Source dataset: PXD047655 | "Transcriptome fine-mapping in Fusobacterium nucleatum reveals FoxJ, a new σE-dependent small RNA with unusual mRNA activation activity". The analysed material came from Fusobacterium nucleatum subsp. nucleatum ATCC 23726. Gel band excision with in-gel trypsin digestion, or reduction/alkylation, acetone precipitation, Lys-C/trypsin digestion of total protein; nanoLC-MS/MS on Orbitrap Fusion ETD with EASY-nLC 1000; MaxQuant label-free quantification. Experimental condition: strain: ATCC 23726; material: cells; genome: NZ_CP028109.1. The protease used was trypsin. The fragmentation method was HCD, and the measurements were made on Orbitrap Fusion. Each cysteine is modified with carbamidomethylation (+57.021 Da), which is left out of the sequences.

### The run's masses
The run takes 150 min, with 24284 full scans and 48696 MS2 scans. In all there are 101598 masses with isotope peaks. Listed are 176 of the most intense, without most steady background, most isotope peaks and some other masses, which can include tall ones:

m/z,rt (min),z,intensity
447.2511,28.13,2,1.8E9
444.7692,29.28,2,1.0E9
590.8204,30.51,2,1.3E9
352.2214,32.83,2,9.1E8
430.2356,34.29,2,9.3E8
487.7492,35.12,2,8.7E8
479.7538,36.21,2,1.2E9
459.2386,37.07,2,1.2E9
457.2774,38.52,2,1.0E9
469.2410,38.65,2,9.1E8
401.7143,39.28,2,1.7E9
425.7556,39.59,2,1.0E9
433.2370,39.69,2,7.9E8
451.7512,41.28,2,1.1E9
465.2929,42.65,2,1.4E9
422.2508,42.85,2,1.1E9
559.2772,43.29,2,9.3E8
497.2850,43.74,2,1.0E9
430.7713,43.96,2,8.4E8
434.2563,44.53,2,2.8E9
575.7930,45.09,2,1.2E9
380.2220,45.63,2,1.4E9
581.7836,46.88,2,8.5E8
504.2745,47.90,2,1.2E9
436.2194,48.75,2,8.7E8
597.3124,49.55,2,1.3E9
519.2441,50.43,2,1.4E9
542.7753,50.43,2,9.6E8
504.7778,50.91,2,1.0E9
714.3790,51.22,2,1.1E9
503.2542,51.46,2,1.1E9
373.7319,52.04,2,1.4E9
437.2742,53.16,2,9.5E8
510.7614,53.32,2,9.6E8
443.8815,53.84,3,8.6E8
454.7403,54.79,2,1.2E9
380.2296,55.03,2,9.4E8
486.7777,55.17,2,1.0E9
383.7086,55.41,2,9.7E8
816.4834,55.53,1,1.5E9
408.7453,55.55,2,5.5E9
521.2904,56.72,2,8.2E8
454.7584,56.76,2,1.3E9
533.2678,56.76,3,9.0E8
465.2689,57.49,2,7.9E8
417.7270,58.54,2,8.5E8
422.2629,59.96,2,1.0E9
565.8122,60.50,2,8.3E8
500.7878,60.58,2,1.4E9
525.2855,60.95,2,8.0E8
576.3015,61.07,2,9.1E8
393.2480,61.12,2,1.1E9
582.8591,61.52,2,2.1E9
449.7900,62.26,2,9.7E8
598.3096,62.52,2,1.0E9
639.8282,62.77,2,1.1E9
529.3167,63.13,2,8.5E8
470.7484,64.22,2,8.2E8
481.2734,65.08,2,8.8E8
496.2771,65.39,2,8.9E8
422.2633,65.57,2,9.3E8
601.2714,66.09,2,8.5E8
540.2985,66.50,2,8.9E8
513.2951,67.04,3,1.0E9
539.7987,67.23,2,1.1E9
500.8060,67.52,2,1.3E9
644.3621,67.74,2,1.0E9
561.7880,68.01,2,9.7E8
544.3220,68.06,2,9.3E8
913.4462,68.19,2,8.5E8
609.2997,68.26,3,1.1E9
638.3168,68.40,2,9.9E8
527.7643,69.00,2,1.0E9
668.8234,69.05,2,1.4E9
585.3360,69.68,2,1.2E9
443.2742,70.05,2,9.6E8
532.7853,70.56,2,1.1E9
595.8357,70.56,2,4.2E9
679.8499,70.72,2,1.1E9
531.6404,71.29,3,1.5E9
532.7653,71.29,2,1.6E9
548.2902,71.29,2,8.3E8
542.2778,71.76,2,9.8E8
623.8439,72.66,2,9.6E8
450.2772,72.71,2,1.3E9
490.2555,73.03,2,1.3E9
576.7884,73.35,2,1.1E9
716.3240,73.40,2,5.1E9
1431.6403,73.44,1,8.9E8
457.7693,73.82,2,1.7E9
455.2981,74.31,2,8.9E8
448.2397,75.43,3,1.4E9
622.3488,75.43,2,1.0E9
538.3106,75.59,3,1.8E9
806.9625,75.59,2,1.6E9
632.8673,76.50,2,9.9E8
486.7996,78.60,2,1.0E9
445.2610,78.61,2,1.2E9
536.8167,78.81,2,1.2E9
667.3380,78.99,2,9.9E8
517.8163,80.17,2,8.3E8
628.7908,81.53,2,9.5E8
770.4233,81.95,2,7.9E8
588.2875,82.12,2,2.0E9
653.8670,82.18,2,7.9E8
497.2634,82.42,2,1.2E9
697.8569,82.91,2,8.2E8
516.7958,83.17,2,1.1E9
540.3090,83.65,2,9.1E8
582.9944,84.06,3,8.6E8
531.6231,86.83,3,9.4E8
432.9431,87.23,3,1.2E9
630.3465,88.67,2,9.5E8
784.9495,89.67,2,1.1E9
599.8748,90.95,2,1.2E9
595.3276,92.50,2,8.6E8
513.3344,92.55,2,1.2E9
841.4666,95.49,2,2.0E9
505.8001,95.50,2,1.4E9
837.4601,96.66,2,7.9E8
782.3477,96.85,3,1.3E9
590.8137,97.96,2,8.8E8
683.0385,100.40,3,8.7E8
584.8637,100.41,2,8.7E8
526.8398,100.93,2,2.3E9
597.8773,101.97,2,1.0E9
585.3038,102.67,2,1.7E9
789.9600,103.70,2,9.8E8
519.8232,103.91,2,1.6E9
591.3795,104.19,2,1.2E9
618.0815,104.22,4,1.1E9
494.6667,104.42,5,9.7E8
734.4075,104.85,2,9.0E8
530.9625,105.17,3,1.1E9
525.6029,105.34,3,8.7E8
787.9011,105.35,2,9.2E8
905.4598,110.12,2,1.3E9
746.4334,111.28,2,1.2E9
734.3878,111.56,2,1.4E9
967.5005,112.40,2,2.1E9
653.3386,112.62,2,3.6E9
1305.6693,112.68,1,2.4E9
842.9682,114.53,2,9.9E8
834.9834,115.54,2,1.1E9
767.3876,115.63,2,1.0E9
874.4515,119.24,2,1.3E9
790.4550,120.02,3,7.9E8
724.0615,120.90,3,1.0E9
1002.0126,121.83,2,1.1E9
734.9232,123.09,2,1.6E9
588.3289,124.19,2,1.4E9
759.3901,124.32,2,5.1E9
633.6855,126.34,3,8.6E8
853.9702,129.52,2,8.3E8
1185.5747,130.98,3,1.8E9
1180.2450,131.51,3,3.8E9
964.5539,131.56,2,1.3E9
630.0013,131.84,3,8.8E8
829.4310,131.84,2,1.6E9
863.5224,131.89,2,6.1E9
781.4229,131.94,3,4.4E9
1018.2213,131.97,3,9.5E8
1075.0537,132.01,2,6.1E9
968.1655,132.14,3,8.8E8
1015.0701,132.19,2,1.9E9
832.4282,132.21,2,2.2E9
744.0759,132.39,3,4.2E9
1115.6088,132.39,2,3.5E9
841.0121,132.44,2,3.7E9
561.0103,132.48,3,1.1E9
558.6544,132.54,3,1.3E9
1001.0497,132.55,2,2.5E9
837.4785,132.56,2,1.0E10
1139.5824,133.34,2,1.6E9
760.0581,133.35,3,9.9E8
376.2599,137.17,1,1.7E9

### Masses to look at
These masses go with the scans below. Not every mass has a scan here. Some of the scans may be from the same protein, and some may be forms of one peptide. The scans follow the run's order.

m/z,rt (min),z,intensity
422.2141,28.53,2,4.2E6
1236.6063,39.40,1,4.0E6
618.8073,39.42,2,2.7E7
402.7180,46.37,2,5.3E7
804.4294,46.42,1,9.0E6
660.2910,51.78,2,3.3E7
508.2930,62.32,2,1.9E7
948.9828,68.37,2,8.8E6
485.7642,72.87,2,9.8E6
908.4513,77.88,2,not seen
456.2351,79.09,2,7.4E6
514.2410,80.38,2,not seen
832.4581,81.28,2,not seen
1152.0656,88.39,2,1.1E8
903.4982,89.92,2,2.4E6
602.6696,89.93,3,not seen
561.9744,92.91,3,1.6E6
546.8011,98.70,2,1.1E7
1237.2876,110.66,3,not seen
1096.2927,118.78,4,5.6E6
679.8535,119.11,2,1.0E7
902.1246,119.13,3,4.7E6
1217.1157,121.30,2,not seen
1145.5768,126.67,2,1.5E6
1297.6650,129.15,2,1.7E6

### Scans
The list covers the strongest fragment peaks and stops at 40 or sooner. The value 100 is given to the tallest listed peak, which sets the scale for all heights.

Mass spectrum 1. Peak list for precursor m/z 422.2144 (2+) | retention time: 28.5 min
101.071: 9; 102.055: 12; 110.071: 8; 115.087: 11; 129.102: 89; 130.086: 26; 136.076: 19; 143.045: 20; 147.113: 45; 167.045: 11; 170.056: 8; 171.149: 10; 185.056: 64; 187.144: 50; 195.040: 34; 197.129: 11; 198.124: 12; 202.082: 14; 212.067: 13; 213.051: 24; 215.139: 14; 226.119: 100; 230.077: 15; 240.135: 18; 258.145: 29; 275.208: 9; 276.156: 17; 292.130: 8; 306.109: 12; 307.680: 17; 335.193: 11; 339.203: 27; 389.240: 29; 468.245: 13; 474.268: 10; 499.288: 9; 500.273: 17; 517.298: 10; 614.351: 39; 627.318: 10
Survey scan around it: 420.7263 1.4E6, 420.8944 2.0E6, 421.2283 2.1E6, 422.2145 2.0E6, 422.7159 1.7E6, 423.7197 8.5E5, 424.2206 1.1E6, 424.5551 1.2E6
Labelled peaks:
- 147.113: y(1)+ +K
- 276.156: y(2)+ +E
- 389.240: y(3)+ +I
- 517.298: y(4)+ +Q
- 614.351: y(5)+ +P
- 307.680: y(5)++
- 230.077: b(2)+ +DN
- 129.102: y(1)-H2O+
- 130.086: y(1)-NH3+
- 258.145: y(2)-H2O+
- 499.288: y(4)-H2O+
- 500.273: y(4)-NH3+
- 212.067: b(2)-H2O+
- 213.051: b(2)-NH3+
- 202.082: a(2)+
- 339.203: PQI internal
- 468.245: PQIE internal
- 101.071: Imm-Q
- 102.055: Imm-E
Peptide matches:
1. DNPQIEK | 99%

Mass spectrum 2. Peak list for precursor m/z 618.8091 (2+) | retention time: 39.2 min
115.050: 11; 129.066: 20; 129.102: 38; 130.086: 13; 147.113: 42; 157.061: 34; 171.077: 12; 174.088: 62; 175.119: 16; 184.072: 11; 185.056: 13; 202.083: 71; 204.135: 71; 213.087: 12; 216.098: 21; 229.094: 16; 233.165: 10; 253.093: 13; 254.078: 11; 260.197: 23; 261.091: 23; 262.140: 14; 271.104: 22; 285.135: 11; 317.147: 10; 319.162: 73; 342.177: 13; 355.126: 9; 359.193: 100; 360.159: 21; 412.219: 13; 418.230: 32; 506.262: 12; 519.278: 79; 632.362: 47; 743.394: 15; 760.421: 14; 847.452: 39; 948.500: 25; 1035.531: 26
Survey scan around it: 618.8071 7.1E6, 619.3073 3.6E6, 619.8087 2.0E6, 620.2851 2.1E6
Labelled peaks:
- 147.113: y(1)+ +K
- 204.135: y(2)+ +G
- 319.162: y(3)+ +D
- 418.230: y(4)+ +V
- 519.278: y(5)+ +T
- 632.362: y(6)+ +I
- 760.421: y(7)+ +Q
- 847.452: y(8)+ +S
- 948.500: y(9)+ +T
- 1035.531: y(10)+ +S
- 202.083: b(2)+ +NS
- 129.102: y(1)-H2O+
- 130.086: y(1)-NH3+
- 743.394: y(7)-NH3+
- 184.072: b(2)-H2O+
- 185.056: b(2)-NH3+
- 271.104: b(3)-H2O+
- 174.088: a(2)+
- 216.098: SQ internal
- 317.147: TSQ internal
Peptide matches:
1. NSSTSQITVDGK | 99%

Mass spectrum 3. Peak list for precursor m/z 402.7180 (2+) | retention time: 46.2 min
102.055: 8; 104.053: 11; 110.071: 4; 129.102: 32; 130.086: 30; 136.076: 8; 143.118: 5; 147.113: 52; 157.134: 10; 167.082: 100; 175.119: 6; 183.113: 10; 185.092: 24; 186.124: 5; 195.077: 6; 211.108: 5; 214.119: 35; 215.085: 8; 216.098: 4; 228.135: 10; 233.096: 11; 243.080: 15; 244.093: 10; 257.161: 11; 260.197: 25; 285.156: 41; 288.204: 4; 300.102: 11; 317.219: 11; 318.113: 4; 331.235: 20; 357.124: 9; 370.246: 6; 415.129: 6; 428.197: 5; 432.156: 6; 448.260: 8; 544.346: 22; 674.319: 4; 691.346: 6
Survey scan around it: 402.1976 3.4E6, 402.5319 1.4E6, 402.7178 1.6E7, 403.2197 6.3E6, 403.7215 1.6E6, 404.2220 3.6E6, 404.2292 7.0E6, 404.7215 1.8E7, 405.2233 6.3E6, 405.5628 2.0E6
Labelled peaks:
- 147.113: y(1)+ +K
- 260.197: y(2)+ +I
- 331.235: y(3)+ +A
- 544.346: y(6)+ +GGV
- 318.113: b(3)+ +EMG
- 129.102: y(1)-H2O+
- 130.086: y(1)-NH3+
- 243.080: b(2)-H2O+
- 300.102: b(3)-H2O+
- 357.124: b(4)-H2O+
- 102.055: a(1)+
- 233.096: a(2)+
- 214.119: GGV internal
- 228.135: GVA internal
- 285.156: GGVA internal
- 104.053: Imm-M
Peptide matches:
1. EMGGVAIK | 99%

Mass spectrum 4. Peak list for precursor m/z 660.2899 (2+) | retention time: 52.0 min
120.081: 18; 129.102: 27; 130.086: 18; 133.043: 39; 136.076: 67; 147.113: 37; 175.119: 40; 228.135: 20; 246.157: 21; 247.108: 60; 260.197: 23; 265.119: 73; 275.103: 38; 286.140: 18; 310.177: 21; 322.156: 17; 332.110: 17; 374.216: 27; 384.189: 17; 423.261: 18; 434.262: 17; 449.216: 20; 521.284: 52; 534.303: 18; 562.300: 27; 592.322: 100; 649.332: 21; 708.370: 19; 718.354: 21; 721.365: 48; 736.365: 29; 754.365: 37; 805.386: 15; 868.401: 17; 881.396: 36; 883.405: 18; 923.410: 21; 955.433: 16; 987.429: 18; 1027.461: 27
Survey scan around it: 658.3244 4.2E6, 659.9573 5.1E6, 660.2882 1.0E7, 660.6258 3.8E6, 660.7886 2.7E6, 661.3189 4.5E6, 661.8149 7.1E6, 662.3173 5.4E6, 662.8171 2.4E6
Labelled peaks:
- 147.113: y(1)+ +K
- 260.197: y(2)+ +I
- 423.261: y(3)+ +Y
- 754.365: y(6)+ +SDE
- 883.405: y(7)+ +E
- 1027.461: y(9)+ +GS
- 129.102: y(1)-H2O+
- 130.086: y(1)-NH3+
- 275.103: b(2)-H2O+
- 265.119: a(2)+
- 332.110: ESD internal
- 136.076: Imm-Y
Peptide matches:
1. EYGSESDEYIK | 90%
Probably co-isolated: YREISSCSNCEAFQAR, 3+, precursor 659.96. Ions: y(1)+ 175.119, y(2)+ 246.157, y(3)+ 374.216, b(3)+ 449.216, y(4)+ 521.284, b(4)+ 562.300, y(5)+ 592.322, b(5)+ 649.332, y(6)+ 721.365, b(6)+ 736.365, y(7)+ 881.396

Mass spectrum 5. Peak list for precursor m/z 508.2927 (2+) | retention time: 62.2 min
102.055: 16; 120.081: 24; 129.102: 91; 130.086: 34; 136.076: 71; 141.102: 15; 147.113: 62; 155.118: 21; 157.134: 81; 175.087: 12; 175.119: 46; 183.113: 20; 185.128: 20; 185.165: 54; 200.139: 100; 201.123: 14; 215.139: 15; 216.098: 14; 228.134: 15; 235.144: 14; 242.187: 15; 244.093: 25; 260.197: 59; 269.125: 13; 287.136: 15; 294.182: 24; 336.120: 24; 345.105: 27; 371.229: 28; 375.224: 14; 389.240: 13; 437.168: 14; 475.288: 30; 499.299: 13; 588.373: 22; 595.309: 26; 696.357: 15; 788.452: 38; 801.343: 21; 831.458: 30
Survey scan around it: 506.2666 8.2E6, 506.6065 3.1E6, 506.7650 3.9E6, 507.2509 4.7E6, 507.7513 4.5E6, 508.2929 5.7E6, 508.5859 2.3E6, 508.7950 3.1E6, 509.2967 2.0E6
Labelled peaks:
- 147.113: y(1)+ +K
- 260.197: y(2)+ +L
- 475.288: y(5)+ +GGT
- 588.373: y(6)+ +L
- 831.458: y(8)+ +NE
- 185.128: b(2)+ +AL
- 129.102: y(1)-H2O+
- 130.086: y(1)-NH3+
- 157.134: a(2)+
- 216.098: GGT internal
- 228.134: LGG internal
- 102.055: Imm-E
Peptide matches:
1. ALNELGGTLK | 95%
2. NIGTQIEIK | 5%
Probably co-isolated: IKEIVNETGYDIK, 3+, precursor 507.94. Ions: b(2)+ 242.187, b(3)+ 371.229, y(3)+ 375.224, y(5)+ 595.309, y(6)+ 696.357

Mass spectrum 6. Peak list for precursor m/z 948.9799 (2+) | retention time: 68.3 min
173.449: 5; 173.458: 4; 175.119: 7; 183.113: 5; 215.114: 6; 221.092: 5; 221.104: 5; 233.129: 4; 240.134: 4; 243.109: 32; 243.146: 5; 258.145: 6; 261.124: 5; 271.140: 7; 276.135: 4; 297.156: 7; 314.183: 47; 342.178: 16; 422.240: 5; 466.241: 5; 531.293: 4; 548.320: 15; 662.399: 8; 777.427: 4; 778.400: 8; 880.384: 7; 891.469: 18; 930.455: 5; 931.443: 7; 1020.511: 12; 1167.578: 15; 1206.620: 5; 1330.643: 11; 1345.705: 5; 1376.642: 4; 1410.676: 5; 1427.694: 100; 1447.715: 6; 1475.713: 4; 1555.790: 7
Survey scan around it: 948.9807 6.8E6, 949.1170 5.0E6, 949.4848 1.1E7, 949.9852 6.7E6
Labelled peaks:
- 422.240: y(3)+ +FQK
- 1206.620: y(10)+
- 221.092: b(2)+ +YG
- 1376.642: b(12)+
- 1475.713: b(13)+ +V
- 258.145: y(2)-NH3+
- 1447.715: a(13)+
Peptide matches:
1. YGVEEIGTRENQVFQK | 90%

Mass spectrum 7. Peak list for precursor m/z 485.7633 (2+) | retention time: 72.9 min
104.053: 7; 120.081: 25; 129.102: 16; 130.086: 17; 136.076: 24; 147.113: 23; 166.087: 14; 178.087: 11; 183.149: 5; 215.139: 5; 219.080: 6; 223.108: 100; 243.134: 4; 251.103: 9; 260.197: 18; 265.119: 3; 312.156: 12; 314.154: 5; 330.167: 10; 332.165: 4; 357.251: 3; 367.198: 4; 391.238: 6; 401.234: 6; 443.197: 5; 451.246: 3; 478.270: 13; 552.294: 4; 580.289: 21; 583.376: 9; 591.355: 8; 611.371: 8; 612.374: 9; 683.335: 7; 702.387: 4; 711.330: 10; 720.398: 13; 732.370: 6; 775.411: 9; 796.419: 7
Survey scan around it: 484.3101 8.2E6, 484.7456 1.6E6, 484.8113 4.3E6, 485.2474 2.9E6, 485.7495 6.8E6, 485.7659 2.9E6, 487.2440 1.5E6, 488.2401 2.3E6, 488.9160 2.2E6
Labelled peaks:
- 147.113: y(1)+ +K
- 260.197: y(2)+ +L
- 391.238: y(3)+ +M
- 451.246: b(3)+ +RFF
- 580.289: b(4)+ +E
- 711.330: b(5)+ +M
- 129.102: y(1)-H2O+
- 130.086: y(1)-NH3+
- 552.294: a(4)+
- 683.335: a(5)+
- 104.053: Imm-M
- 120.081: Imm-F
Peptide matches:
1. RFFEMLK | 99%

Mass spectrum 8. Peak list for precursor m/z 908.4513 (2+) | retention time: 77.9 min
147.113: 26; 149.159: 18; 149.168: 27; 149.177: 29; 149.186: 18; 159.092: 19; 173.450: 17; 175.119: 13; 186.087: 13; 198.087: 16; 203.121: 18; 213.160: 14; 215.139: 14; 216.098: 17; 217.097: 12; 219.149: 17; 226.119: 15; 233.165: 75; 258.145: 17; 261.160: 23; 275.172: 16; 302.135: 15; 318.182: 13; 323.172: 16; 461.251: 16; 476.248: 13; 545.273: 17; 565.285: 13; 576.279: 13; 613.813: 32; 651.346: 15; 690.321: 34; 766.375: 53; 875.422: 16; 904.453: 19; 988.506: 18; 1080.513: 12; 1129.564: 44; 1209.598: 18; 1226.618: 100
Labelled peaks:
- 147.113: y(1)+ +K
- 275.172: y(2)+ +Q
- 461.251: y(3)+ +W
- 576.279: y(4)+ +D
- 690.321: y(5)+ +N
- 904.453: y(7)+ +TI
- 1129.564: y(9)+ +PQ
- 565.285: y(9)++
- 1226.618: y(10)+ +P
- 613.813: y(10)++
- 261.160: b(2)+ +FI
- 318.182: b(3)+ +G
- 476.248: b(5)+ +SA
- 258.145: y(2)-NH3+
- 1209.598: y(10)-NH3+
- 233.165: a(2)+
- 186.087: AN internal
- 198.087: GSA-H2O internal
- 215.139: TI internal
- 216.098: GSA internal
- 226.119: PQ internal
- 323.172: PPQ internal
- 651.346: PPQTIN internal
- 159.092: Imm-W
Peptide matches:
1. FIGSANPPQTINDWQK | 99%

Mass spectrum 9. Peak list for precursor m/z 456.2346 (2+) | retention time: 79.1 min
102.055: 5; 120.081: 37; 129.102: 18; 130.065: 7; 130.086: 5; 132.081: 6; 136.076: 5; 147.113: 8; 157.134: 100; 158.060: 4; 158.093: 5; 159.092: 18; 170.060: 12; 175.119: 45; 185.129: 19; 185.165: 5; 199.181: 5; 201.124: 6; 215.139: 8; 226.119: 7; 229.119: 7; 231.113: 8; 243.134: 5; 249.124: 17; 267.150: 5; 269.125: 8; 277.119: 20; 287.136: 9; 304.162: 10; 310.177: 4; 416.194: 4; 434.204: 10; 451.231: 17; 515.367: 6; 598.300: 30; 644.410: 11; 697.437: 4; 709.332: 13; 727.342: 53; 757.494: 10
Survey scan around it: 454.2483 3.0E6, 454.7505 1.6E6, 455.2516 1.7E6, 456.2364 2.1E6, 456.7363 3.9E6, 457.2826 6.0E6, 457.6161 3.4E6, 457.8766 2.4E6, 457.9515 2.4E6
Labelled peaks:
- 175.119: y(1)+ +R
- 304.162: y(2)+ +E
- 451.231: y(3)+ +F
- 598.300: y(4)+ +F
- 727.342: y(5)+ +E
- 185.129: b(2)+ +AI
- 158.093: y(1)-NH3+
- 287.136: y(2)-NH3+
- 434.204: y(3)-NH3+
- 709.332: y(5)-H2O+
- 157.134: a(2)+
- 215.139: IE-CO internal
- 243.134: IE internal
- 249.124: EF-CO internal
- 277.119: EF internal
- 102.055: Imm-E
- 120.081: Imm-F
Peptide matches:
1. AIEFFER | 99%

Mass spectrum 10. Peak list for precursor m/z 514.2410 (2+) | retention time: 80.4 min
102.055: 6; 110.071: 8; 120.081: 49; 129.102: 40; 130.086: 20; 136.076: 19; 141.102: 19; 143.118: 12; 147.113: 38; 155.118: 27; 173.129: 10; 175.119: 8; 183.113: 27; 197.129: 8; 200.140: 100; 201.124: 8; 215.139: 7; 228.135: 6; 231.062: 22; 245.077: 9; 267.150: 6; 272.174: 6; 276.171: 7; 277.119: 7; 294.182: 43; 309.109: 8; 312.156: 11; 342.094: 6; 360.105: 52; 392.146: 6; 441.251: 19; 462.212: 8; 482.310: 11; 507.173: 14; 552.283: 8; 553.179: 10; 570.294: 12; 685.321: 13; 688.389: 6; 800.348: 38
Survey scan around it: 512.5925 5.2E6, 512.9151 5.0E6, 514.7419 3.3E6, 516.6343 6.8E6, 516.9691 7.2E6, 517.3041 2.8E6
Labelled peaks:
- 147.113: y(1)+ +K
- 294.182: y(2)+ +F
- 441.251: y(3)+ +F
- 570.294: y(4)+ +E
- 685.321: y(5)+ +D
- 800.348: y(6)+ +D
- 228.135: b(2)+ +NI
- 129.102: y(1)-H2O+
- 130.086: y(1)-NH3+
- 276.171: y(2)-H2O+
- 552.283: y(4)-H2O+
- 200.140: a(2)+
- 231.062: DD internal
- 245.077: DE internal
- 277.119: EF internal
- 342.094: DDE-H2O internal
- 360.105: DDE internal
- 392.146: DEF internal
- 507.173: DDEF internal
- 102.055: Imm-E
- 120.081: Imm-F
Peptide matches:
1. NIDDEFFK | 99%

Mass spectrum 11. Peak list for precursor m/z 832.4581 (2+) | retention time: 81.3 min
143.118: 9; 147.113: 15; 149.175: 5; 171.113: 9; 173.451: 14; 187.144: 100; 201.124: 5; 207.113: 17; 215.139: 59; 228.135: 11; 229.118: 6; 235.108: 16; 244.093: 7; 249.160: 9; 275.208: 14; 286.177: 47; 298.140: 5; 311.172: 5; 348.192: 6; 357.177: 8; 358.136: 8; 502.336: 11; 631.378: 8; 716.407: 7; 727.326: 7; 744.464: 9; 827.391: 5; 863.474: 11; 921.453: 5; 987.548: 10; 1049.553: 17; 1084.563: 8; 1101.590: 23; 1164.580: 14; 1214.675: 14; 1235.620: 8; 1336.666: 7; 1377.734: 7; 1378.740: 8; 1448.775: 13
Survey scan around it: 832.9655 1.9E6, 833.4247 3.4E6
Labelled peaks: none made
Peptide matches: unassigned
A peptide near this m/z would explain some peaks: TIAYLNNELENIKK, 2+, precursor 831.96. Ions: y(1)+ 147.113, b(2)+ 215.139, y(2)+ 275.208, b(3)+ 286.177, y(4)+ 502.336, y(5)+ 631.378, y(6)+ 744.464, y(8)+ 987.548, y(9)+ 1101.590, y(10)+ 1214.675, y(11)+ 1377.734, y(12)+ 1448.775

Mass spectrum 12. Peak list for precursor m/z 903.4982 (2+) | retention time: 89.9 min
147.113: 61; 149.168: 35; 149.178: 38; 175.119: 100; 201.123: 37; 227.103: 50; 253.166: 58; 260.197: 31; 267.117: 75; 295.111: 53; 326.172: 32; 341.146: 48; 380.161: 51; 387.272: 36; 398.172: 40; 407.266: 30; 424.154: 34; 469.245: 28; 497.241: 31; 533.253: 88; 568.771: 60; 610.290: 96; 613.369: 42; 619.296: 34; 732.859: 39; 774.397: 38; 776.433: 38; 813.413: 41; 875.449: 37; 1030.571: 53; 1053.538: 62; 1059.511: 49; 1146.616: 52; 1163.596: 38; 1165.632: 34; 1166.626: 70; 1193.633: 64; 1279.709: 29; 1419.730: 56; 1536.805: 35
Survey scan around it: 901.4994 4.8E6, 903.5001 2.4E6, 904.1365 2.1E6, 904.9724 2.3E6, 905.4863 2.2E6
Labelled peaks:
- 175.119: y(1)+ +R
- 387.272: y(3)+ +VI
- 613.369: y(5)+ +PE
- 776.433: y(6)+ +Y
- 1053.538: y(8)+ +NY
- 1166.626: y(9)+ +L
- 1279.709: y(10)+ +L
- 1536.805: y(12)+ +EQ
- 1030.571: b(8)+
- 1193.633: b(9)+ +Y
- 1419.730: b(11)+ +PE
- 253.166: b(2)-NH3+
- 1165.632: a(9)+
- 326.172: PEV internal
Peptide matches:
1. IREQLLNYYPEVIR | 99%

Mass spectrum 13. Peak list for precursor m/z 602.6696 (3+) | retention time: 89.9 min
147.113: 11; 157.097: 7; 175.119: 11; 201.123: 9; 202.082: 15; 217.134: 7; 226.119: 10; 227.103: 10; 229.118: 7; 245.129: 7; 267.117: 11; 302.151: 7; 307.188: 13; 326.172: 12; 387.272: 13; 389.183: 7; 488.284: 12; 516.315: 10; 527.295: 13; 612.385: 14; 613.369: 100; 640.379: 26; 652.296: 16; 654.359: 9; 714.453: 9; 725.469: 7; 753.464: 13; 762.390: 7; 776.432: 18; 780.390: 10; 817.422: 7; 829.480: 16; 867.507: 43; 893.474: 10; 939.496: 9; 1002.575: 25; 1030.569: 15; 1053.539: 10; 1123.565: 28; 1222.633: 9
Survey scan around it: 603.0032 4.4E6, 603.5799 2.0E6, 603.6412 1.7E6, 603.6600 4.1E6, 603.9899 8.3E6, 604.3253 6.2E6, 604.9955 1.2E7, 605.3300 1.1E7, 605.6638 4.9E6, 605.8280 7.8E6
The same neutral mass as scan 12, in a different charge state and at about the same time. The peaks in common include that scan's b(8)+, y(1)+, y(3)+, y(5)+, y(6)+ and y(8)+.
Labelled peaks:
- 175.119: y(1)+ +R
- 387.272: y(3)+ +VI
- 516.315: y(4)+ +E
- 613.369: y(5)+ +P
- 307.188: y(5)++
- 776.432: y(6)+ +Y
- 939.496: y(7)+ +Y
- 1053.539: y(8)+ +N
- 527.295: b(4)+
- 640.379: b(5)+ +L
- 753.464: b(6)+ +L
- 867.507: b(7)+ +N
- 1030.569: b(8)+ +Y
- 612.385: a(5)+
- 725.469: a(6)+
- 1002.575: a(8)+
- 201.123: EV-CO internal
- 227.103: PE internal
- 229.118: EV internal
- 326.172: PEV internal
Peptide matches:
1. IREQLLNYYPEVIR | 99%
Probably co-isolated: VGEGPFVTEIKGEFGDK, 3+, precursor 603.64. Ions: y(1)+ 147.113, b(2)+ 157.097, y(6)+ 652.296, y(7)+ 780.390, y(8)+ 893.474, y(10)+ 1123.565, y(11)+ 1222.633

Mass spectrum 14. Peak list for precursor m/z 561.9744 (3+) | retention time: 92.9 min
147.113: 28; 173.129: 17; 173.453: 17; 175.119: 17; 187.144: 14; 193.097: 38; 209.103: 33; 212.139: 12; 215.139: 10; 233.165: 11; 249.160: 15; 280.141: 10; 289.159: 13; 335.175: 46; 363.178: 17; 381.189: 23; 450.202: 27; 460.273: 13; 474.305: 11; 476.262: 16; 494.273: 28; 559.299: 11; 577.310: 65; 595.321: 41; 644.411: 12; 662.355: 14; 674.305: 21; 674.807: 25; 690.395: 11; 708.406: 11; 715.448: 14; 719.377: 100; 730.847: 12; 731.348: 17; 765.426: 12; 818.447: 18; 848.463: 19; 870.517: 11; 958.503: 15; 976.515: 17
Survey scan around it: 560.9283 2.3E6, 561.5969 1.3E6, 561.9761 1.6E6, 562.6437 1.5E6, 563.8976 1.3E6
Labelled peaks:
- 147.113: y(1)+ +K
- 335.175: y(3)+ +GM
- 450.202: y(4)+ +D
- 662.355: y(6)+ +VL
- 719.377: y(7)+ +G
- 818.447: y(8)+ +V
- 976.515: y(10)+ +GT
- 209.103: b(2)+ +HA
- 280.141: b(3)+ +A
- 381.189: b(4)+ +T
- 494.273: b(5)+ +L
- 595.321: b(6)+ +T
- 708.406: b(7)+ +L
- 765.426: b(8)+ +G
- 958.503: y(10)-H2O+
- 363.178: b(4)-H2O+
- 476.262: b(5)-H2O+
- 577.310: b(6)-H2O+
- 289.159: b(6)-H2O++
- 690.395: b(7)-H2O+
- 848.463: b(9)-H2O+
- 187.144: TL-CO internal
- 215.139: TL internal
Peptide matches:
1. HAATLTLGTVGVLDGMK | 50%
2. HAATLTLGTVGVIDGMK | 50%

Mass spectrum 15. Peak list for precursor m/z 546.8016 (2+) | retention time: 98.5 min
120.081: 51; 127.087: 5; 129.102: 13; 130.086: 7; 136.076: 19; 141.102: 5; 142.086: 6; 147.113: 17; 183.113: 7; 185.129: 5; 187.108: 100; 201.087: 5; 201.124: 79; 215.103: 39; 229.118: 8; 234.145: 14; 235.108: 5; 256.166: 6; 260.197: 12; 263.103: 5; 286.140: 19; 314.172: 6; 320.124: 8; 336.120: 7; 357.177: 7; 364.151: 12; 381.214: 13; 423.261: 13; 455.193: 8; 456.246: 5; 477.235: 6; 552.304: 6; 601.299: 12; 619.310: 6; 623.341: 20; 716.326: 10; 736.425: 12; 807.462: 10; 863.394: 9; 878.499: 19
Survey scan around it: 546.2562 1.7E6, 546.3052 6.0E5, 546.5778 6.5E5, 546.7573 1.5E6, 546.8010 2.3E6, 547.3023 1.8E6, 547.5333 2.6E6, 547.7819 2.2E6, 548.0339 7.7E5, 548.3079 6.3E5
Labelled peaks:
- 147.113: y(1)+ +K
- 260.197: y(2)+ +L
- 423.261: y(3)+ +Y
- 552.304: y(4)+ +E
- 623.341: y(5)+ +A
- 736.425: y(6)+ +I
- 807.462: y(7)+ +A
- 878.499: y(8)+ +A
- 215.103: b(2)+ +DV
- 286.140: b(3)+ +A
- 357.177: b(4)+ +A
- 129.102: y(1)-H2O+
- 130.086: y(1)-NH3+
- 187.108: a(2)+
- 185.129: AI internal
- 201.087: AE internal
- 256.166: AAI internal
- 314.172: IAE internal
- 364.151: AEY internal
- 477.235: IAEY internal
- 136.076: Imm-Y
Peptide matches:
1. DVAAIAEYLK | 99%

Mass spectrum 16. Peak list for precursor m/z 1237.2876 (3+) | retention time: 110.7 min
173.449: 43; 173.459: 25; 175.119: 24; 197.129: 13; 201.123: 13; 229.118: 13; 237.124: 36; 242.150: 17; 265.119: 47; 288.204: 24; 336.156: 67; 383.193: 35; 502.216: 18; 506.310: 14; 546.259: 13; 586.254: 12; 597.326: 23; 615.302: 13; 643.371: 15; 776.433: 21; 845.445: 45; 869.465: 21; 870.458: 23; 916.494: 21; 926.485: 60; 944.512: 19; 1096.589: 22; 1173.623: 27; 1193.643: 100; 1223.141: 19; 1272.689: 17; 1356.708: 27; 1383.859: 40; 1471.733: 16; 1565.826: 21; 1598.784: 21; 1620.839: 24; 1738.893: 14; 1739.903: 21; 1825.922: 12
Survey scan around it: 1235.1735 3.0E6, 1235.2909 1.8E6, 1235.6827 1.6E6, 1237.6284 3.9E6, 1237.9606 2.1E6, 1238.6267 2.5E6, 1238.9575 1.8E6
Labelled peaks:
- 175.119: y(1)+ +R
- 288.204: y(2)+ +L
- 506.310: y(4)+ +AF
- 643.371: y(5)+ +H
- 869.465: y(7)+ +PE
- 926.485: y(8)+ +G
- 1096.589: y(10)+ +GI
- 1193.643: y(11)+ +P
- 597.326: y(11)++
- 1356.708: y(12)+ +Y
- 1471.733: y(13)+ +D
- 1738.893: y(16)+ +PGL
- 1825.922: y(17)+ +S
- 265.119: b(2)+ +TY
- 336.156: b(3)+ +A
- 237.124: a(2)+
- 197.129: PV internal
- 201.123: SI internal
- 229.118: LD internal
- 383.193: PGLD internal
- 546.259: PGLDY internal
- 1739.903: y(16)+ isotope
Peptide matches:
1. TYALFNEDGSVKPVYSISPGLDYPGIGPEHAFLR | 90%

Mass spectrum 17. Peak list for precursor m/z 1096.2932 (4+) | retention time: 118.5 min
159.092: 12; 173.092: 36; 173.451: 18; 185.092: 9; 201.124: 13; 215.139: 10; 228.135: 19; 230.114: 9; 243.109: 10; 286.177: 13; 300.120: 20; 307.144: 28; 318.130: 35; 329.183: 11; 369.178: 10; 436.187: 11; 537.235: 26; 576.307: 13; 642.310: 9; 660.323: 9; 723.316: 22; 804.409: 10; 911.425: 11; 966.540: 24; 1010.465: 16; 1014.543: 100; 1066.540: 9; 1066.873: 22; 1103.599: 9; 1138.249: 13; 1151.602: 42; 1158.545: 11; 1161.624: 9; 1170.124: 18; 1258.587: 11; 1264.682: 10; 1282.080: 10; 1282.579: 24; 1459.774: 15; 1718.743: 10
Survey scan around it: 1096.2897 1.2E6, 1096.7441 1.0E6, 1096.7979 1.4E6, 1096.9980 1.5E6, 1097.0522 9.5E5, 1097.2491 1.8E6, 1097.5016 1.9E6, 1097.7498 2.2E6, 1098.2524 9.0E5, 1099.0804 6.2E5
Labelled peaks: none made
Peptide matches: unknown

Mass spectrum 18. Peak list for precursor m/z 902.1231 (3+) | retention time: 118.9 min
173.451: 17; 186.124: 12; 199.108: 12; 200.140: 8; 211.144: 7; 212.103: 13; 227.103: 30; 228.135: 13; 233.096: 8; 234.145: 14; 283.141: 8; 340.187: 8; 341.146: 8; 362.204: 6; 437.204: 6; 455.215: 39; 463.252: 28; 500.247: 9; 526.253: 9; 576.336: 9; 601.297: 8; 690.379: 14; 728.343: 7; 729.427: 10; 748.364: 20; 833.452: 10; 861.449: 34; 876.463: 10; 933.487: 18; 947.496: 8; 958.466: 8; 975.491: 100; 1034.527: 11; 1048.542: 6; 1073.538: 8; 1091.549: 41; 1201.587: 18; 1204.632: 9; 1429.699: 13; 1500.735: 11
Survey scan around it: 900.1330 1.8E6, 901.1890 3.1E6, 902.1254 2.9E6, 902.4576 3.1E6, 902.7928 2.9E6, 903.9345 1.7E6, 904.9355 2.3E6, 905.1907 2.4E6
Labelled peaks:
- 234.145: y(2)+ +SK
- 362.204: y(3)+ +Q
- 463.252: y(4)+ +T
- 576.336: y(5)+ +I
- 690.379: y(6)+ +N
- 876.463: y(7)+ +W
- 933.487: y(8)+ +G
- 1034.527: y(9)+ +T
- 1091.549: y(10)+ +G
- 1204.632: y(11)+ +L
- 500.247: b(4)+
- 601.297: b(5)+ +T
- 748.364: b(6)+ +F
- 861.449: b(7)+ +L
- 975.491: b(8)+ +N
- 1201.587: b(10)+ +PE
- 1429.699: b(12)+ +LD
- 1500.735: b(13)+ +A
- 1073.538: y(10)-H2O+
- 958.466: b(8)-NH3+
- 833.452: a(7)+
- 947.496: a(8)+
- 199.108: PE-CO internal
- 200.140: LN-CO internal
- 212.103: NP internal
- 227.103: PE internal
- 228.135: LN internal
- 340.187: PEL internal
- 341.146: NPE internal
- 455.215: PELD internal
- 526.253: PELDA internal
Peptide matches:
1. DRIDTFLNPELDALGTGWNITQSK | 99%

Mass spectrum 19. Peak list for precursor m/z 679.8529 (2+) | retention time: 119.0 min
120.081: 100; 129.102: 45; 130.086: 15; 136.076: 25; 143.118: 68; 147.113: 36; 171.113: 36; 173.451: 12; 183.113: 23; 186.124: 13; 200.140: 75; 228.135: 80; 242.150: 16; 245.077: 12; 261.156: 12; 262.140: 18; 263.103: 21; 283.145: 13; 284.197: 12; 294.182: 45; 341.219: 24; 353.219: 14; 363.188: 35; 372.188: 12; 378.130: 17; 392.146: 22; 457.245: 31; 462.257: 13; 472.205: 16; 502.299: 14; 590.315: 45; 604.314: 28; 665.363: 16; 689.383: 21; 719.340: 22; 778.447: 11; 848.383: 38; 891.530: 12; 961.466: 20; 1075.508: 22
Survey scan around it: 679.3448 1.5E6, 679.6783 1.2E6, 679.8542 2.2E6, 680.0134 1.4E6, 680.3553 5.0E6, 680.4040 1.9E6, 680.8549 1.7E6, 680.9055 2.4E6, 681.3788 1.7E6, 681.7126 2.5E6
Labelled peaks:
- 147.113: y(1)+ +K
- 294.182: y(2)+ +F
- 457.245: y(3)+ +Y
- 604.314: y(4)+ +F
- 719.340: y(5)+ +D
- 848.383: y(6)+ +E
- 961.466: y(7)+ +I
- 1075.508: y(8)+ +N
- 171.113: b(2)+ +GL
- 284.197: b(3)+ +L
- 129.102: y(1)-H2O+
- 130.086: y(1)-NH3+
- 143.118: a(2)+
- 200.140: LN-CO internal
- 228.135: LN internal
- 245.077: ED internal
- 263.103: DF internal
- 341.219: LLN internal
- 392.146: EDF internal
- 472.205: NIED internal
- 120.081: Imm-F
- 136.076: Imm-Y
Peptide matches:
1. GLLNIEDFYFK | 99%

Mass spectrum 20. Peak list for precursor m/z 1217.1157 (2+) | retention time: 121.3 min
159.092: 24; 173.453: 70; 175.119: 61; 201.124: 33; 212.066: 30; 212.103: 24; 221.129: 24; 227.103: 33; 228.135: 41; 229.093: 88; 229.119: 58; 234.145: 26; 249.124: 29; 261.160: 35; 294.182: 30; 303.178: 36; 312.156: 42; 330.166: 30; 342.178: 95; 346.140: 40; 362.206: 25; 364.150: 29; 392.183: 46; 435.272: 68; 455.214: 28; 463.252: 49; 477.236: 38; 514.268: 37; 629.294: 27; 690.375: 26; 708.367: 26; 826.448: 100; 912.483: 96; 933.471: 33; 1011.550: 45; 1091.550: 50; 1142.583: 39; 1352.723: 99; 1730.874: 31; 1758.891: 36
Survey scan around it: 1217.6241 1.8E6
Relative to scan 18, this peptide measures about 271.13 Da lighter. Recurring here: that scan's y(2)+, y(3)+, y(4)+, y(6)+ and y(10)+. Shifted by that mass: that scan's b(4)+ to 229.119 (b(2)+ here), b(5)+ to 330.166 (b(3)+ here), b(6)+ to 477.236 (b(4)+ here).
Labelled peaks:
- 234.145: y(2)+ +SK
- 362.206: y(3)+ +Q
- 463.252: y(4)+ +T
- 690.375: y(6)+ +NI
- 1091.550: y(10)+
- 229.119: b(2)+ +ID
- 330.166: b(3)+ +T
- 477.236: b(4)+ +F
- 312.156: b(3)-H2O+
- 201.124: a(2)+
- 346.140: DTF-H2O internal
- 364.150: DTF internal
- 455.214: PELD internal
- 159.092: Imm-W
Peptide matches:
1. IDTFLNPELDALGTGWNITQSK | 90%

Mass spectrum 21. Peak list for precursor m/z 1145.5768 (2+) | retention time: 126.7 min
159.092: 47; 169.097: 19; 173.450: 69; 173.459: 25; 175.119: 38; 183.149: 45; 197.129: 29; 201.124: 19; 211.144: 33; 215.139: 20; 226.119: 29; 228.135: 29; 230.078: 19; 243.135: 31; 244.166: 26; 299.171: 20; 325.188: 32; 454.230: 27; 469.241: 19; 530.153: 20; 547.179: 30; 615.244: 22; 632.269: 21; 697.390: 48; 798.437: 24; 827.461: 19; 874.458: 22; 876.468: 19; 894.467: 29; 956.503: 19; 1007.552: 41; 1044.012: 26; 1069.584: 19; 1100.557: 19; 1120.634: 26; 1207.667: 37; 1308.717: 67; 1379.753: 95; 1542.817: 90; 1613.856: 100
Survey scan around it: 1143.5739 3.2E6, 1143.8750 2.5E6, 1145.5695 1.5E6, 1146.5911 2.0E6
Labelled peaks:
- 175.119: y(1)+ +R
- 894.467: y(7)+
- 1007.552: y(8)+ +L
- 1120.634: y(9)+ +L
- 1207.667: y(10)+ +S
- 1308.717: y(11)+ +T
- 1379.753: y(12)+ +A
- 1542.817: y(13)+ +Y
- 1613.856: y(14)+ +A
- 547.179: b(5)-NH3+
- 197.129: LT-H2O internal
- 201.124: SL internal
- 215.139: LT internal
- 228.135: NL internal
- 230.078: DN internal
- 299.171: NLA internal
Peptide matches:
1. YGDNNLAYATSLLNLTEVYR | 90%

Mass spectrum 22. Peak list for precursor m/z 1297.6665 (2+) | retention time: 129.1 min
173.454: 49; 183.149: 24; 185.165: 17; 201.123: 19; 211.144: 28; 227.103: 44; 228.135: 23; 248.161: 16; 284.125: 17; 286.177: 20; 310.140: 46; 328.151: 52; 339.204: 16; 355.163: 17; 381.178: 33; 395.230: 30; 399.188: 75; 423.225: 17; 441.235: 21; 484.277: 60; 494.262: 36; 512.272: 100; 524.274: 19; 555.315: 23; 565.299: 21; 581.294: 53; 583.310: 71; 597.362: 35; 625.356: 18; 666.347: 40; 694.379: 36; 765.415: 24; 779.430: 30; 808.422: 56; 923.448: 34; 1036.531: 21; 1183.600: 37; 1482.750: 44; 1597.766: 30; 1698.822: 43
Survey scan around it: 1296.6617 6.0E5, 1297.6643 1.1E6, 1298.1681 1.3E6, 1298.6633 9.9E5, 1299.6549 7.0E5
Labelled peaks:
- 248.161: y(2)+ +TK
- 395.230: y(3)+ +F
- 524.274: y(4)+ +E
- 581.294: y(5)+ +G
- 694.379: y(6)+ +L
- 808.422: y(7)+ +N
- 923.448: y(8)+ +D
- 1036.531: y(9)+ +L
- 1183.600: y(10)+ +F
- 1482.750: y(13)+ +GEI
- 1597.766: y(14)+ +N[Deamidated]
- 1698.822: y(15)+ +T
- 211.144: b(2)+ +IP
- 441.235: b(4)+ +ET
- 512.272: b(5)+ +A
- 625.356: b(6)+ +L
- 423.225: b(4)-H2O+
- 494.262: b(5)-H2O+
- 779.430: b(8)-H2O+
- 183.149: a(2)+
- 484.277: a(5)+
- 597.362: a(6)+
- 201.123: TV internal
- 227.103: PE internal
- 228.135: NL internal
- 286.177: TAL internal
- 310.140: PET-H2O internal
- 328.151: PET internal
- 399.188: PETA internal
- 583.310: PETALA internal
Peptide matches:
1. IPETALATVTN[Deamidated]GEIFLDNLGEFTK | 99%

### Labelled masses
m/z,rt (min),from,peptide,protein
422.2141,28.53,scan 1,DNPQIEK,Autotransporter domain-containing protein (D5RDX9)
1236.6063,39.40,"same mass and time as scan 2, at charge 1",NSSTSQITVDGK,Autotransporter domain-containing protein (D5RDX9)
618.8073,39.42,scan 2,NSSTSQITVDGK,Autotransporter domain-containing protein (D5RDX9)
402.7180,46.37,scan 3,EMGGVAIK,Autotransporter domain-containing protein (D5RDX9)
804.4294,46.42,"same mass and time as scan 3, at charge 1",EMGGVAIK,Autotransporter domain-containing protein (D5RDX9)
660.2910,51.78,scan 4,EYGSESDEYIK,Tetratricopeptide repeat protein (D5RDM7)
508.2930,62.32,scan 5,ALNELGGTLK,Tetratricopeptide repeat protein (D5RDM7)
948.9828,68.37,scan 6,YGVEEIGTRENQVFQK,Autotransporter domain-containing protein (D5RDX9)
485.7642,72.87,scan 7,RFFEMLK,Uncharacterized protein (D5RD37)
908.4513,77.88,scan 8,FIGSANPPQTINDWQK,Tetratricopeptide repeat protein (D5RDM7)
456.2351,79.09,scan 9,AIEFFER,Tetratricopeptide repeat protein (D5RDM7)
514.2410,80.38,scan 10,NIDDEFFK,Tetratricopeptide repeat protein (D5RDM7)
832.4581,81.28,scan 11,unlabelled,-
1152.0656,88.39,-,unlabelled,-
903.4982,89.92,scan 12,IREQLLNYYPEVIR,Tetratricopeptide repeat protein (D5RDM7)
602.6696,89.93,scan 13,IREQLLNYYPEVIR,Tetratricopeptide repeat protein (D5RDM7)
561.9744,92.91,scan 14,HAATLTLGTVGVLDGMK (I or L uncertain),a variant or close relative of trpB
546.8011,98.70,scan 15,DVAAIAEYLK,trpB
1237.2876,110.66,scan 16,TYALFNEDGSVKPVYSISPGLDYPGIGPEHAFLR,trpB
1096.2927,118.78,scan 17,unlabelled,-
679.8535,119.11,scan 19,GLLNIEDFYFK,Tetratricopeptide repeat protein (D5RDM7)
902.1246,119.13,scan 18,DRIDTFLNPELDALGTGWNITQSK,mrdB
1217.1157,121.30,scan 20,IDTFLNPELDALGTGWNITQSK,mrdB
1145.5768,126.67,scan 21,YGDNNLAYATSLLNLTEVYR,Tetratricopeptide repeat protein (D5RDM7)
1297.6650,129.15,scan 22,IPETALATVTN[Deamidated]GEIFLDNLGEFTK,Tetratricopeptide repeat protein (D5RDM7)

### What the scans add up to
- Scans 1, 2, 3 and 6: 4 peptides of Autotransporter domain-containing protein (HMPREF0397_1414, D5RDX9). These scans cover residues 1842-1849, 1853-1864, 1946-1952 and 2012-2027 of its 2072 residues.
- Scans 4, 5, 8, 9, 10, 12, 13, 19, 21 and 22: 9 peptides of Tetratricopeptide repeat protein (HMPREF0397_1312, D5RDM7). These scans cover residues 36-56, 79-98, 233-239, 396-460 and 585-592 of its 599 residues.
- Scans 14, 15 and 16: 3 peptides of Tryptophan synthase beta chain (trpB, Q8RGH8) or of its close relatives.
- Scans 18 and 20: 2 peptides of Peptidoglycan glycosyltransferase RodA (mrdB, D5RAC7). These scans cover residues 209-232 of its 366 residues.